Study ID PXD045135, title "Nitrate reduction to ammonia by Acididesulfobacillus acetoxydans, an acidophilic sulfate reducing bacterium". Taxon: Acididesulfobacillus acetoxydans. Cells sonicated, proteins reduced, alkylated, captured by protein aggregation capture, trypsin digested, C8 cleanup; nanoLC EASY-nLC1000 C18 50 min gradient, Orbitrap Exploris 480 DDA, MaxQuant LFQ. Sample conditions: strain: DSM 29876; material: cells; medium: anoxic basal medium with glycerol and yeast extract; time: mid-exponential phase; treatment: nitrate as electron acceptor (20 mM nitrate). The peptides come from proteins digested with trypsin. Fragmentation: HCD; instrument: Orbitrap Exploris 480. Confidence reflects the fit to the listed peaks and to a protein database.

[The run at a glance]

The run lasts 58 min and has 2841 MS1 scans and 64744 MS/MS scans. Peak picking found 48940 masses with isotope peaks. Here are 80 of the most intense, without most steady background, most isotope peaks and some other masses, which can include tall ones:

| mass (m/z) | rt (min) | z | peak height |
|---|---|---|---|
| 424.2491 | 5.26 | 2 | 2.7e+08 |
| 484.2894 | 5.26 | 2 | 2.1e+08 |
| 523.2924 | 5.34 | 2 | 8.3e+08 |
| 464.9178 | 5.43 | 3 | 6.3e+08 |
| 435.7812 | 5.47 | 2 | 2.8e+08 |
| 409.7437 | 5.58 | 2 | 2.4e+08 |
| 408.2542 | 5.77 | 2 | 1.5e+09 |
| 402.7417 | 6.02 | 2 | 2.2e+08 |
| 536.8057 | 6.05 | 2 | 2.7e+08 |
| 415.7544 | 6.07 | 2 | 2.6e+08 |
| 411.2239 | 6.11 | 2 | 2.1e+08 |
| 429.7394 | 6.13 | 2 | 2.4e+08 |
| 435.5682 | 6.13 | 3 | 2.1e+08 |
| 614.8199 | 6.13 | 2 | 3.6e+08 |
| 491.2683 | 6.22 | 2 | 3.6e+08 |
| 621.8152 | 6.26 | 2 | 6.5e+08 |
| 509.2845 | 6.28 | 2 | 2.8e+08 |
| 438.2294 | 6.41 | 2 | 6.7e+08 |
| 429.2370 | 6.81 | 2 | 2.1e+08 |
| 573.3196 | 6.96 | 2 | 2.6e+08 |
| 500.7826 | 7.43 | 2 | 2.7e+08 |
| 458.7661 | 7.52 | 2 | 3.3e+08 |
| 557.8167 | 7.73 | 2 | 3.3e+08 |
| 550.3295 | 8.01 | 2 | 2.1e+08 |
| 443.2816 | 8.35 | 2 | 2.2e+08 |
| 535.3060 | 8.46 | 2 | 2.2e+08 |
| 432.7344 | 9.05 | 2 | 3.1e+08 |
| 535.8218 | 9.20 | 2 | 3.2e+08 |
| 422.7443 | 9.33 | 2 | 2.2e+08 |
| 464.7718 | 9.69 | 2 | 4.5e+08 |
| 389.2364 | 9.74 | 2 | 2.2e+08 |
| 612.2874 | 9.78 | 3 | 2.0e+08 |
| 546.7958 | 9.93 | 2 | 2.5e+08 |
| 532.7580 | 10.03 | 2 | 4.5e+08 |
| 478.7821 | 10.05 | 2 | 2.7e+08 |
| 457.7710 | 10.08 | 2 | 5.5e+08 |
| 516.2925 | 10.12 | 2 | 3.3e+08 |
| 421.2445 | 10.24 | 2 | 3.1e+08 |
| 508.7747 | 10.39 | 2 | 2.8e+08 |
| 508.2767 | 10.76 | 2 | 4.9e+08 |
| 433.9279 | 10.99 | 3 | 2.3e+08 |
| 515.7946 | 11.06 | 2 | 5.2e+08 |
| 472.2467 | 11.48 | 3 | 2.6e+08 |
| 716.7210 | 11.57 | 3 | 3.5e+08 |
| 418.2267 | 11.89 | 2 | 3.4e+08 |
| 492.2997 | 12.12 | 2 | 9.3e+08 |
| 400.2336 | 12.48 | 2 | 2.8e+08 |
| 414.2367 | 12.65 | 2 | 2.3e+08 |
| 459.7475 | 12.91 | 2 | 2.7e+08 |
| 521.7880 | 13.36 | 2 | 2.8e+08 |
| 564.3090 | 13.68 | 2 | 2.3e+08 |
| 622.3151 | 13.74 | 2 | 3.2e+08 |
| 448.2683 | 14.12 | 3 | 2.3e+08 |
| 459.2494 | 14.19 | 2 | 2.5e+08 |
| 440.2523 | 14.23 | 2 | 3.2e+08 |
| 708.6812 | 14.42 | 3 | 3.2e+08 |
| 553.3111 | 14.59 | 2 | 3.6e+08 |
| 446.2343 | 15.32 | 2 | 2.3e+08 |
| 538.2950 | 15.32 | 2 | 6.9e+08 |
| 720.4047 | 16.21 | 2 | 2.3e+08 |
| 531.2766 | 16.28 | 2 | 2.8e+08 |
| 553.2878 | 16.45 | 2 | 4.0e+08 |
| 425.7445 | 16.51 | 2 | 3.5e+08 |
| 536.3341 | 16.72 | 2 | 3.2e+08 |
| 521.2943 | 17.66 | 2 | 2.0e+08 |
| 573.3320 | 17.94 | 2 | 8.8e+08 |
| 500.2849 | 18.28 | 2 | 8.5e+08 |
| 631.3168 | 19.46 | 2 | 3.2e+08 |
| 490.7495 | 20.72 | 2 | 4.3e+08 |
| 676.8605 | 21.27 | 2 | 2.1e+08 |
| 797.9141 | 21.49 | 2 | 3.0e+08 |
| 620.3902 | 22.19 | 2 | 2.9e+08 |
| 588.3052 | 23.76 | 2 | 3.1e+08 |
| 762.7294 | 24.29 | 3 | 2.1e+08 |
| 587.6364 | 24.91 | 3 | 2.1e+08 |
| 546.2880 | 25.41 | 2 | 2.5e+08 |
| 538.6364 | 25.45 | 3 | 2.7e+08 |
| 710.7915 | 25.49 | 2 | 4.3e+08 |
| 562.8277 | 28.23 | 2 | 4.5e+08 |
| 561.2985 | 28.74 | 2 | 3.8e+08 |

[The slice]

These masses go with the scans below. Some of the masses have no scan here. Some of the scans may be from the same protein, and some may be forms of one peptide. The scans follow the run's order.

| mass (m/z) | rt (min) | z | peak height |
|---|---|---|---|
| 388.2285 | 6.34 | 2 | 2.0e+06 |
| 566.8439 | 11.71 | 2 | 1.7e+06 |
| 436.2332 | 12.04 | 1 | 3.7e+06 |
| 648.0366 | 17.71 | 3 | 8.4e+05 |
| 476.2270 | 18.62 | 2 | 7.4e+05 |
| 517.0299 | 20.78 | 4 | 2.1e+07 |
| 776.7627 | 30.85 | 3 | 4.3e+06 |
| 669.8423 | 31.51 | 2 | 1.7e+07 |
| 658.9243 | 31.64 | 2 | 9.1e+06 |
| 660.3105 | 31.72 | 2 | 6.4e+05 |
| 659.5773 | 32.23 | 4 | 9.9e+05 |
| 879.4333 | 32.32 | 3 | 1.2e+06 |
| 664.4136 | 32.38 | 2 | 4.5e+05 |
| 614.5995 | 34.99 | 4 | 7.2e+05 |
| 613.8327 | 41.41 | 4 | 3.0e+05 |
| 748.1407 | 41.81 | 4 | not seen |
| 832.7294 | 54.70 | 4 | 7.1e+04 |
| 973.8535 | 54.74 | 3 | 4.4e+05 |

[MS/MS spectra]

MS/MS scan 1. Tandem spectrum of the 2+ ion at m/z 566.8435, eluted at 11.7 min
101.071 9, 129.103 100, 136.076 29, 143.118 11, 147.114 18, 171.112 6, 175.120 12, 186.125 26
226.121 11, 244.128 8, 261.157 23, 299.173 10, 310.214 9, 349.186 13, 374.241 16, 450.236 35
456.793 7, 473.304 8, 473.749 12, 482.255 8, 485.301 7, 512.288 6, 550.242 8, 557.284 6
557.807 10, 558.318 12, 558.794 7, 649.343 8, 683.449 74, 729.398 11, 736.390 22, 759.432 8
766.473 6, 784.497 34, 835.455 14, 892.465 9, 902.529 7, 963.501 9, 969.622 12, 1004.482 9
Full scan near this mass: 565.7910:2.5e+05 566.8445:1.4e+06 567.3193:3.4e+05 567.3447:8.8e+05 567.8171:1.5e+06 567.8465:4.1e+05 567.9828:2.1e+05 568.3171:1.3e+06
What it could be:
1) YGKTPIVLNK, very strong
Peak annotations:
129.103 → y1-H2O
136.076 → immonium Y
147.114 → y1
186.125 → int(GK)
244.128 → y2-NH3
261.157 → y2
310.214 → int(PIV)
349.186 → b3
374.241 → y3
450.236 → b4
456.793 → y8++
473.304 → y4
485.301 → y9++
558.318 → p-NH3++
683.449 → y6
759.432 → b7
766.473 → y7-H2O
784.497 → y7
969.622 → y9

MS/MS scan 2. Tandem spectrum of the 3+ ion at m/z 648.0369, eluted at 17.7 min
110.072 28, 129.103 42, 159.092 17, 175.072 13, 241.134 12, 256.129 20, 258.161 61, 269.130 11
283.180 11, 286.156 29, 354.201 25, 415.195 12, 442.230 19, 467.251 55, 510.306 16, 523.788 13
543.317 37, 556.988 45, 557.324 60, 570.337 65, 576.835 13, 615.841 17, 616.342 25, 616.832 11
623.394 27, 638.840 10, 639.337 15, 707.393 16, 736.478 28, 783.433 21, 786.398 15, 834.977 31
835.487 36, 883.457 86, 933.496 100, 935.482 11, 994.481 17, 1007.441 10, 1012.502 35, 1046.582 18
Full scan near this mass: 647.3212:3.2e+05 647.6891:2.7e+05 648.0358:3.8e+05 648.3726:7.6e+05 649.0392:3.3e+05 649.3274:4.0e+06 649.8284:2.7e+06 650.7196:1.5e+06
What it could be:
1) SSVPGKNIIIPEHPGQIR, strong
Peak annotations:
110.072 → immonium H
175.072 → b2
256.129 → b3-H2O
354.201 → y6++
467.251 → y8++
510.306 → int(PGKNI)
523.788 → y9++
556.988 → y15+++
557.324 → y15+++ M+1
570.337 → y5
707.393 → y6
783.433 → b8
834.977 → y15++
933.496 → y8
1046.582 → y9

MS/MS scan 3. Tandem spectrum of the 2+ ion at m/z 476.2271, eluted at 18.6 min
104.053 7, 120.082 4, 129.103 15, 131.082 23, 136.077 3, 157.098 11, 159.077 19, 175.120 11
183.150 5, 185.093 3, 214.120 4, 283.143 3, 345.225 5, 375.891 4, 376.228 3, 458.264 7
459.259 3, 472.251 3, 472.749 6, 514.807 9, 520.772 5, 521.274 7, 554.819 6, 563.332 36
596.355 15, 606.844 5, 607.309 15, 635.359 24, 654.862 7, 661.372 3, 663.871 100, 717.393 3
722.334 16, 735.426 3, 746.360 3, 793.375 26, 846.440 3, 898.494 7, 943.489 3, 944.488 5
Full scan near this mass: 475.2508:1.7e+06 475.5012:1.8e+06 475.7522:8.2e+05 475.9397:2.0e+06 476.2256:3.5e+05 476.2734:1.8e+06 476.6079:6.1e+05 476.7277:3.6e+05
What it could be:
1) SAADMMGIR, very strong
Peak annotations:
104.053 → immonium M
131.082 → a2
159.077 → b2
175.120 → y1
345.225 → y3
607.309 → y5
722.334 → y6
793.375 → y7

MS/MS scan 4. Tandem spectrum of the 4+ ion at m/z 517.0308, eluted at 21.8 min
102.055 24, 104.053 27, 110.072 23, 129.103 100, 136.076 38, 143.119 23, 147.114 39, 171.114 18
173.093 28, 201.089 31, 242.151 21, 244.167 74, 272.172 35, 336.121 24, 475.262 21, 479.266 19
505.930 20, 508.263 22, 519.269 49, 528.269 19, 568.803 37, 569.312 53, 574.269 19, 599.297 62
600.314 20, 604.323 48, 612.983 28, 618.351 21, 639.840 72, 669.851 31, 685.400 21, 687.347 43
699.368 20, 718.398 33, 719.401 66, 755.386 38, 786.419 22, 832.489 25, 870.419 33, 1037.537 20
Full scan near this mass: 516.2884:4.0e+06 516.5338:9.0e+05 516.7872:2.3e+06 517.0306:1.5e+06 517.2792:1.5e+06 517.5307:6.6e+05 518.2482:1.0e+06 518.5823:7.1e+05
What it could be: unknown

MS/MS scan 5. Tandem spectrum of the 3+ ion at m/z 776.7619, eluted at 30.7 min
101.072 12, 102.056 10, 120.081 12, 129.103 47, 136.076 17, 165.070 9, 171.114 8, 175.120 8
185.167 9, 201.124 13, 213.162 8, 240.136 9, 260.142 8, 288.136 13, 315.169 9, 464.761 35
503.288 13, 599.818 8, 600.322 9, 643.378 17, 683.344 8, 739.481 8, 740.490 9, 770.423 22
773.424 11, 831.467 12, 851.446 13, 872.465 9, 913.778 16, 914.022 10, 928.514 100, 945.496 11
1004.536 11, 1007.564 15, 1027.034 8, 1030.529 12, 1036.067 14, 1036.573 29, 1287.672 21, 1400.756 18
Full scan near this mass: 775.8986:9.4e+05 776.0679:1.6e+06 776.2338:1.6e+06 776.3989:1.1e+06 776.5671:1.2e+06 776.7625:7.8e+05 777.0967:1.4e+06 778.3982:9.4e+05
What it could be:
1) SGIGPVTRFDVSALPTQVAGEVK, strong
Peak annotations:
101.072 → immonium Q
102.056 → immonium E
120.081 → immonium F
129.103 → y1-H2O
171.114 → int(GI)
201.124 → int(VT)
240.136 → b3-H2O
315.169 → b4
464.761 → y9++
503.288 → y5
599.818 → b12-H2O++
600.322 → b12-H2O++ M+1
831.467 → y8
928.514 → y9
1007.564 → y19++
1030.529 → b10
1036.067 → y20++
1036.573 → y20++ M+1
1287.672 → b13
1400.756 → b14

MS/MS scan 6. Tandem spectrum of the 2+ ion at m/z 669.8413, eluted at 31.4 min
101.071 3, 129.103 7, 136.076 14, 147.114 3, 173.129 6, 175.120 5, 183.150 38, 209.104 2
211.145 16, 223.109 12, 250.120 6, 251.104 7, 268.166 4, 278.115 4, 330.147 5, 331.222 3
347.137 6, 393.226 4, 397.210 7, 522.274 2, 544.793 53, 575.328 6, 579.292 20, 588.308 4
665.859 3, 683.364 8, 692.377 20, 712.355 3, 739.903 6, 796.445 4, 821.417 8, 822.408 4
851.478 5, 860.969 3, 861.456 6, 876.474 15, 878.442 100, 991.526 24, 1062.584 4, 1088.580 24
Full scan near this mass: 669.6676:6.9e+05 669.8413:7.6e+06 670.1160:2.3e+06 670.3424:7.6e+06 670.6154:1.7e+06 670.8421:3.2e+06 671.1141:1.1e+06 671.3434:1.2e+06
What it could be:
1) YSPIGELGEFAR, very strong
Peak annotations:
136.076 → immonium Y
175.120 → y1
183.150 → int(PI-CO)
211.145 → int(PI)
223.109 → a2
251.104 → b2
268.166 → int(PIG)
330.147 → b3-H2O
393.226 → y3
397.210 → int(PIGE)
522.274 → y4
544.793 → y10++
579.292 → y5
588.308 → y11++
692.377 → y6
821.417 → y7
878.442 → y8
991.526 → y9
1088.580 → y10

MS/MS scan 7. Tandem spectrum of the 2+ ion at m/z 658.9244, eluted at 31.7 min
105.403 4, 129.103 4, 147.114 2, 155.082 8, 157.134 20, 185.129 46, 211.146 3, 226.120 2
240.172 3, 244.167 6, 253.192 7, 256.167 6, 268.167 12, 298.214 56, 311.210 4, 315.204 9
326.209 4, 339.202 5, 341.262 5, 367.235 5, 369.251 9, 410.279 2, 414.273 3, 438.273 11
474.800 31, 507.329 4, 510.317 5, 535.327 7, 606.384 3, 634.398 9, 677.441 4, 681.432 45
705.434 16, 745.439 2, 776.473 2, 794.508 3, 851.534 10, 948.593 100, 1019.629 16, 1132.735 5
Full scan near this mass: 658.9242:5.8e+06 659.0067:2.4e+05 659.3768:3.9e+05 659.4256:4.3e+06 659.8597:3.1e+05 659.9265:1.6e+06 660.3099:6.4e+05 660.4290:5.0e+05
What it could be:
1) ALLAPGLPGIVAPK, very strong
Peak annotations:
129.103 → y1-H2O
147.114 → y1
155.082 → int(PG)
157.134 → a2
185.129 → b2
211.146 → int(LP)
226.120 → int(APG)
244.167 → y2
268.167 → int(PGL)
298.214 → b3
315.204 → y3
339.202 → int(LAPG)
367.235 → int(PGIV)
369.251 → b4
414.273 → y4
438.273 → int(PGIVA)
474.800 → y10++
510.317 → y11++
535.327 → int(PGLPGI)
681.432 → y7
851.534 → y9
948.593 → y10
1019.629 → y11

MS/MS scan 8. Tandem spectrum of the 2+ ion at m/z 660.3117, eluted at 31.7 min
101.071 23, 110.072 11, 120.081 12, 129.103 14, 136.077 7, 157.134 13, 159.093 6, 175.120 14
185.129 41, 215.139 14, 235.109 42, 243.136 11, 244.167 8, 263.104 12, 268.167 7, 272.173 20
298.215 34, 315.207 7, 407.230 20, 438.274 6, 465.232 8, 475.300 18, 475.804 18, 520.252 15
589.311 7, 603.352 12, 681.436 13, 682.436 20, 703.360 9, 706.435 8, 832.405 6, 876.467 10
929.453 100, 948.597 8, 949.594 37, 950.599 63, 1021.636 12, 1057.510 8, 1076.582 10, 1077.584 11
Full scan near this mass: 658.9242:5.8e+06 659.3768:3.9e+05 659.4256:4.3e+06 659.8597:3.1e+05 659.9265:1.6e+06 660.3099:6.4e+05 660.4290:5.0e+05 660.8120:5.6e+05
What it could be:
1) DFQPENWLDR, very strong
Peak annotations:
101.071 → immonium Q
120.081 → immonium F
159.093 → immonium W
175.120 → y1
235.109 → a2
263.104 → b2
465.232 → y7++
520.252 → y8-H2O++
589.311 → y4
703.360 → y5
832.405 → y6
929.453 → y7
1057.510 → y8
Probable second peptide in the scan: ALLAPGLPGIVAPK (2+), giving b2 185.129, y2 244.167, b3 298.215, y3 315.207, y7 681.436, y10 948.597

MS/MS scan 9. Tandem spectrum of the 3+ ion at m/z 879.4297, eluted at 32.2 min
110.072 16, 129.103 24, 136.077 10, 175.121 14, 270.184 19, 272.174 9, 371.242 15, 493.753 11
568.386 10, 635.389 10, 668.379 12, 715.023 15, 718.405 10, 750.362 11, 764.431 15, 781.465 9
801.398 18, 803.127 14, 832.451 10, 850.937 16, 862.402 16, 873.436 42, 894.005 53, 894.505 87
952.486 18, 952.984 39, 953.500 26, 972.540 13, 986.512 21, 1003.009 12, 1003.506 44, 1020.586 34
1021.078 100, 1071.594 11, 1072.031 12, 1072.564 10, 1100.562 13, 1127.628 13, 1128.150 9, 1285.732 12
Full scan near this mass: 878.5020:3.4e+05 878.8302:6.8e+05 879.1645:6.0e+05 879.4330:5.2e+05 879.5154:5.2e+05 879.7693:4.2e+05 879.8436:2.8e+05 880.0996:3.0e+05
What it could be: unknown

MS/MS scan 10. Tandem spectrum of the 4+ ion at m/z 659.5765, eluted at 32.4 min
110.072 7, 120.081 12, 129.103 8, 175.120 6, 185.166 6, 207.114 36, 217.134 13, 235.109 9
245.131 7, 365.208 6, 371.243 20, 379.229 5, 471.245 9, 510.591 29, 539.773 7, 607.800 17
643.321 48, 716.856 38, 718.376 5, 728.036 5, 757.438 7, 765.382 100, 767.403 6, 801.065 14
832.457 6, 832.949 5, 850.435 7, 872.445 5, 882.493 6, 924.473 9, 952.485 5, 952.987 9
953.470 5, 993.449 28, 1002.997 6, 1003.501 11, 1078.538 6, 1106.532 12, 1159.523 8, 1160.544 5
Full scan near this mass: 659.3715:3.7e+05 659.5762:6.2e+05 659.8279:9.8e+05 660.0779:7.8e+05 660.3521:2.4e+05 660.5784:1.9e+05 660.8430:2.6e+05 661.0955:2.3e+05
What it could be:
1) SFTTGHTGFGLPFASWPDRSDVPR, very strong
Peak annotations:
110.072 → immonium H
120.081 → immonium F
175.120 → y1
207.114 → a2
217.134 → int(PF-CO)
235.109 → b2
245.131 → int(PF)
365.208 → y6++
371.243 → y3
471.245 → y8++
510.591 → y13+++
607.800 → y10++
643.321 → y11++
716.856 → y12++
765.382 → y13++
801.065 → y22+++
850.435 → y15++
952.485 → y17++
952.987 → y17++ M+1
993.449 → b10
1002.997 → y18++
1003.501 → y18++ M+1
1078.538 → a11
1106.532 → b11

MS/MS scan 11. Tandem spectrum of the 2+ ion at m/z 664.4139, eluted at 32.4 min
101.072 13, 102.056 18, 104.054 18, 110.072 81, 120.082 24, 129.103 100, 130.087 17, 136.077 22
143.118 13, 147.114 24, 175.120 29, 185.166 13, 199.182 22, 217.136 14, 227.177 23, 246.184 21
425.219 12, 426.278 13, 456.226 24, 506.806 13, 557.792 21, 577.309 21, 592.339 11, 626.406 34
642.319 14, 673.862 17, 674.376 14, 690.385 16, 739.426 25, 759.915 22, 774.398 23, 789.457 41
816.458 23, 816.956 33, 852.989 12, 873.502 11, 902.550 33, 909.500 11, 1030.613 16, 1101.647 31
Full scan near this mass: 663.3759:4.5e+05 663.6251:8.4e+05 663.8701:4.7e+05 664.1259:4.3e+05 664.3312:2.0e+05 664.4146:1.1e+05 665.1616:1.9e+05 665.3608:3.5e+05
What it could be:
1) ILAQIYPQLLR, very strong
Peak annotations:
101.072 → immonium Q
136.077 → immonium Y
175.120 → y1
199.182 → a2
227.177 → b2
426.278 → b4
626.406 → y5
789.457 → y6
902.550 → y7
1030.613 → y8
1101.647 → y9

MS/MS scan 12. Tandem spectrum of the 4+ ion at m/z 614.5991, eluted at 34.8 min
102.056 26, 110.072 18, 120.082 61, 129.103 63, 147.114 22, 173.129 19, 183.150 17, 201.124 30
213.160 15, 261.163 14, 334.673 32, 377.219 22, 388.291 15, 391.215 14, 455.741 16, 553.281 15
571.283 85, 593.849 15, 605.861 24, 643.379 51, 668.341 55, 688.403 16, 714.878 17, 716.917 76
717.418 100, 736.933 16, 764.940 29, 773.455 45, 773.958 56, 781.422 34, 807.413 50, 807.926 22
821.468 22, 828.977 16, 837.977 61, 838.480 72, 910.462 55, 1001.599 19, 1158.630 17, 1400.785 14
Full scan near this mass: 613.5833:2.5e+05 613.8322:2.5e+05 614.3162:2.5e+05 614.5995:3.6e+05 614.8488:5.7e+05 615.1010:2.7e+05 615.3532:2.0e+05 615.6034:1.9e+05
What it could be:
1) IREGDPLEIFVDREGEVILKK, strong
Peak annotations:
102.056 → immonium E
120.082 → immonium F
129.103 → y1-H2O
147.114 → y1
213.160 → int(VI)
334.673 → b6++
388.291 → y3
391.215 → b7++
455.741 → b8++
553.281 → b5-H2O
571.283 → b5
593.849 → y10++
643.379 → y11++
668.341 → b6
716.917 → y12++
717.418 → y12++ M+1
764.940 → y13-NH3++
773.455 → y13++
773.958 → y13++ M+1
781.422 → b7
828.977 → y14-H2O++
837.977 → y14++
838.480 → y14++ M+1
910.462 → b8

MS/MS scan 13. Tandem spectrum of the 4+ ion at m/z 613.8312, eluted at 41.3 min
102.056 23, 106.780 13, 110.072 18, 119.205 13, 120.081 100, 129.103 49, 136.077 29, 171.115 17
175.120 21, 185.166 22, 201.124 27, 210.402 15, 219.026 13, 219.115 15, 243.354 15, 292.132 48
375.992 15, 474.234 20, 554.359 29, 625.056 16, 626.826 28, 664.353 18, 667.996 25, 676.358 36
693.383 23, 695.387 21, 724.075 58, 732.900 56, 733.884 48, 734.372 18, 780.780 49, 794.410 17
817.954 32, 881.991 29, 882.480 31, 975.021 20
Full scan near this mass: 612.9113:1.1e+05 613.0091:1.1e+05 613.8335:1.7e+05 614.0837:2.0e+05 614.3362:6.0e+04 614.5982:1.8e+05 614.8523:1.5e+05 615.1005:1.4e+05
What it could be:
1) SGFVIGEGAGILVLEAAEHAEARR, strong
Peak annotations:
102.056 → immonium E
110.072 → immonium H
120.081 → immonium F
175.120 → y1
292.132 → b3
626.826 → y11++
676.358 → y12++
732.900 → y13++
817.954 → y15++
881.991 → y17++
975.021 → y19++

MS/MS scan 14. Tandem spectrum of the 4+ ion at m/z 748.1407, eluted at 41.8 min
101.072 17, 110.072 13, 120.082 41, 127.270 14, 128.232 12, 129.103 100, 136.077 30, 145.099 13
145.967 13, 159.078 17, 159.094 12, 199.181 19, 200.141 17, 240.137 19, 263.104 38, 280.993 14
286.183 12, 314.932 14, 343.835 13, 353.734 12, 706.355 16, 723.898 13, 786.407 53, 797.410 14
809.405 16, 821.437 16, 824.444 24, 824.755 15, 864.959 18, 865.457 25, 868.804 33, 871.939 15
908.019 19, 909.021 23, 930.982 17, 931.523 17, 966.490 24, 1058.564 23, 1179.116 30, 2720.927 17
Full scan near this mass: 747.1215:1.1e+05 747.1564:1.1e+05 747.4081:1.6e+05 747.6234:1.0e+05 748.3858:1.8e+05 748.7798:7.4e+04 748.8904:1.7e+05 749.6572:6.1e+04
What it could be:
1) FDVSALPTQVAGEVKDFQPENWLDRK, weak
Peak annotations:
101.072 → immonium Q
120.082 → immonium F
129.103 → y1-H2O
159.094 → immonium W
263.104 → b2
286.183 → y2-NH3
786.407 → y20+++
930.982 → y15++
966.490 → y16++
1058.564 → b10
1179.116 → y20++

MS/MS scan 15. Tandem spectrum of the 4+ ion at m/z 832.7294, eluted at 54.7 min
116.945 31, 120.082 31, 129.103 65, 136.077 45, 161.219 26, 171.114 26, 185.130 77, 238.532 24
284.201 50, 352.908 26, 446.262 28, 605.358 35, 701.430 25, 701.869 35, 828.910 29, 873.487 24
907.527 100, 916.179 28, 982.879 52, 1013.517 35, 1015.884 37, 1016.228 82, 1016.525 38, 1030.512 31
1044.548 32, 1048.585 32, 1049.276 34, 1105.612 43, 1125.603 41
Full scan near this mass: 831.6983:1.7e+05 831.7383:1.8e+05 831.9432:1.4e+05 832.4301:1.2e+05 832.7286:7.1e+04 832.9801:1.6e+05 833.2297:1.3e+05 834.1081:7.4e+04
What it could be:
1) LAVVGGDDREIYLIPELQKLGAYIVGVGLEK, strong
Peak annotations:
129.103 → y1-H2O
136.077 → immonium Y
171.114 → int(AV)
185.130 → b2
284.201 → b3
446.262 → y4
605.358 → y17+++
701.430 → y7
907.527 → y17++
1048.585 → y10
1105.612 → y11
1125.603 → b11

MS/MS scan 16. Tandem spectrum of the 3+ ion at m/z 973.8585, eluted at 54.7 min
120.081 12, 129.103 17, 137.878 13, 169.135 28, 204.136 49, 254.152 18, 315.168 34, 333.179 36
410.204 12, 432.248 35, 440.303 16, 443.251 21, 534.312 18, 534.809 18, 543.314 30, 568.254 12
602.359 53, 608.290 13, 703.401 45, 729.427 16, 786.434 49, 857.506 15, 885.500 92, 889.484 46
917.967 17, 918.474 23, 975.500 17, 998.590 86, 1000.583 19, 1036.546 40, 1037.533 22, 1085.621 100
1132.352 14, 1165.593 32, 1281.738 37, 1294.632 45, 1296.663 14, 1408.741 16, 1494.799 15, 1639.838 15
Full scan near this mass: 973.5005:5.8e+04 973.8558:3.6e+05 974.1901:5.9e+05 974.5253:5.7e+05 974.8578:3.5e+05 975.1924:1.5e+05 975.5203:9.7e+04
What it could be:
1) RAVITGMGVISPVGSSLEEFWTGLVEGK, very strong
Peak annotations:
120.081 → immonium F
129.103 → y1-H2O
204.136 → y2
254.152 → int(PVG)
315.168 → y3-H2O
333.179 → y3
432.248 → y4
440.303 → b4
443.251 → b9++
534.312 → b11-H2O++
534.809 → b11-NH3++
543.314 → b11++
602.359 → y6
703.401 → y7
786.434 → b8
857.506 → a9
885.500 → b9
889.484 → y8
917.967 → y17++
918.474 → y17++ M+1
998.590 → b10
1036.546 → y9
1085.621 → b11
1165.593 → y10
1281.738 → b13
1294.632 → y11
1494.799 → b16-H2O

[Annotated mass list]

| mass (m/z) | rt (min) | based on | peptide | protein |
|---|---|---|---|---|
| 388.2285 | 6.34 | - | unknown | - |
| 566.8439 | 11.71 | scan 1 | YGKTPIVLNK | Dipicolinic acid synthetase, A subunit (A0A8S0WQB5) |
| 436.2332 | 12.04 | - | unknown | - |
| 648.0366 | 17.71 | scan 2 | SSVPGKNIIIPEHPGQIR | Threonine synthase (A0A8S0XAP4) |
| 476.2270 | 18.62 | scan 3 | SAADMMGIR | Dipicolinic acid synthetase, A subunit (A0A8S0WQB5) |
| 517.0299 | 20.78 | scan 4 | unknown | - |
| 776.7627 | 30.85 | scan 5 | SGIGPVTRFDVSALPTQVAGEVK | 3-oxoacyl-[acyl-carrier-protein] synthase 2 (A0A8S0WQM3) |
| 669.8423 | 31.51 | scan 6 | YSPIGELGEFAR | Stage V sporulation protein T (A0A8S0W1U2) |
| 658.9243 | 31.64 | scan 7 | ALLAPGLPGIVAPK | Dipicolinic acid synthetase, A subunit (A0A8S0WQB5) |
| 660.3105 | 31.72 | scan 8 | DFQPENWLDR | 3-oxoacyl-[acyl-carrier-protein] synthase 2 (A0A8S0WQM3) |
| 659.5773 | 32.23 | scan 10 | SFTTGHTGFGLPFASWPDRSDVPR | Threonine synthase (A0A8S0XAP4) |
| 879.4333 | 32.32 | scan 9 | unknown | - |
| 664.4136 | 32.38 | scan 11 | ILAQIYPQLLR | Dipicolinic acid synthetase, A subunit (A0A8S0WQB5) |
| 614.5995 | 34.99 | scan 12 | IREGDPLEIFVDREGEVILKK | Stage V sporulation protein T (A0A8S0W1U2) |
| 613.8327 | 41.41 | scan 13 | SGFVIGEGAGILVLEAAEHAEARR | 3-oxoacyl-[acyl-carrier-protein] synthase 2 (A0A8S0WQM3) |
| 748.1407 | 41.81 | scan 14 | FDVSALPTQVAGEVKDFQPENWLDRK (uncertain) | 3-oxoacyl-[acyl-carrier-protein] synthase 2 (A0A8S0WQM3), if the peptide is right |
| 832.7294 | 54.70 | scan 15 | LAVVGGDDREIYLIPELQKLGAYIVGVGLEK | Dipicolinic acid synthetase, A subunit (A0A8S0WQB5) |
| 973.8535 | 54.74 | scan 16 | RAVITGMGVISPVGSSLEEFWTGLVEGK | 3-oxoacyl-[acyl-carrier-protein] synthase 2 (A0A8S0WQM3) |

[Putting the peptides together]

- Scans 1, 3, 7, 11 and 15: 5 peptides of Dipicolinic acid synthetase, A subunit (DEACI_0973, A0A8S0WQB5). These scans cover residues 12-42, 82-91, 114-122, 265-278 and 283-293 of its 302 residues.
- Scans 2 and 10: 2 peptides of Threonine synthase (DEACI_0848, A0A8S0XAP4). These scans cover residues 281-304 and 398-415 of its 472 residues.
- Scans 5, 8, 13 and 16: 4 peptides of 3-oxoacyl-[acyl-carrier-protein] synthase 2 (DEACI_0867, A0A8S0WQM3). These scans cover residues 4-64 and 227-250 of its 414 residues. Scan 14 may belong here too.
- Scans 6 and 12: 2 peptides of Stage V sporulation protein T (DEACI_0532, A0A8S0W1U2). These scans cover residues 28-60 of its 187 residues.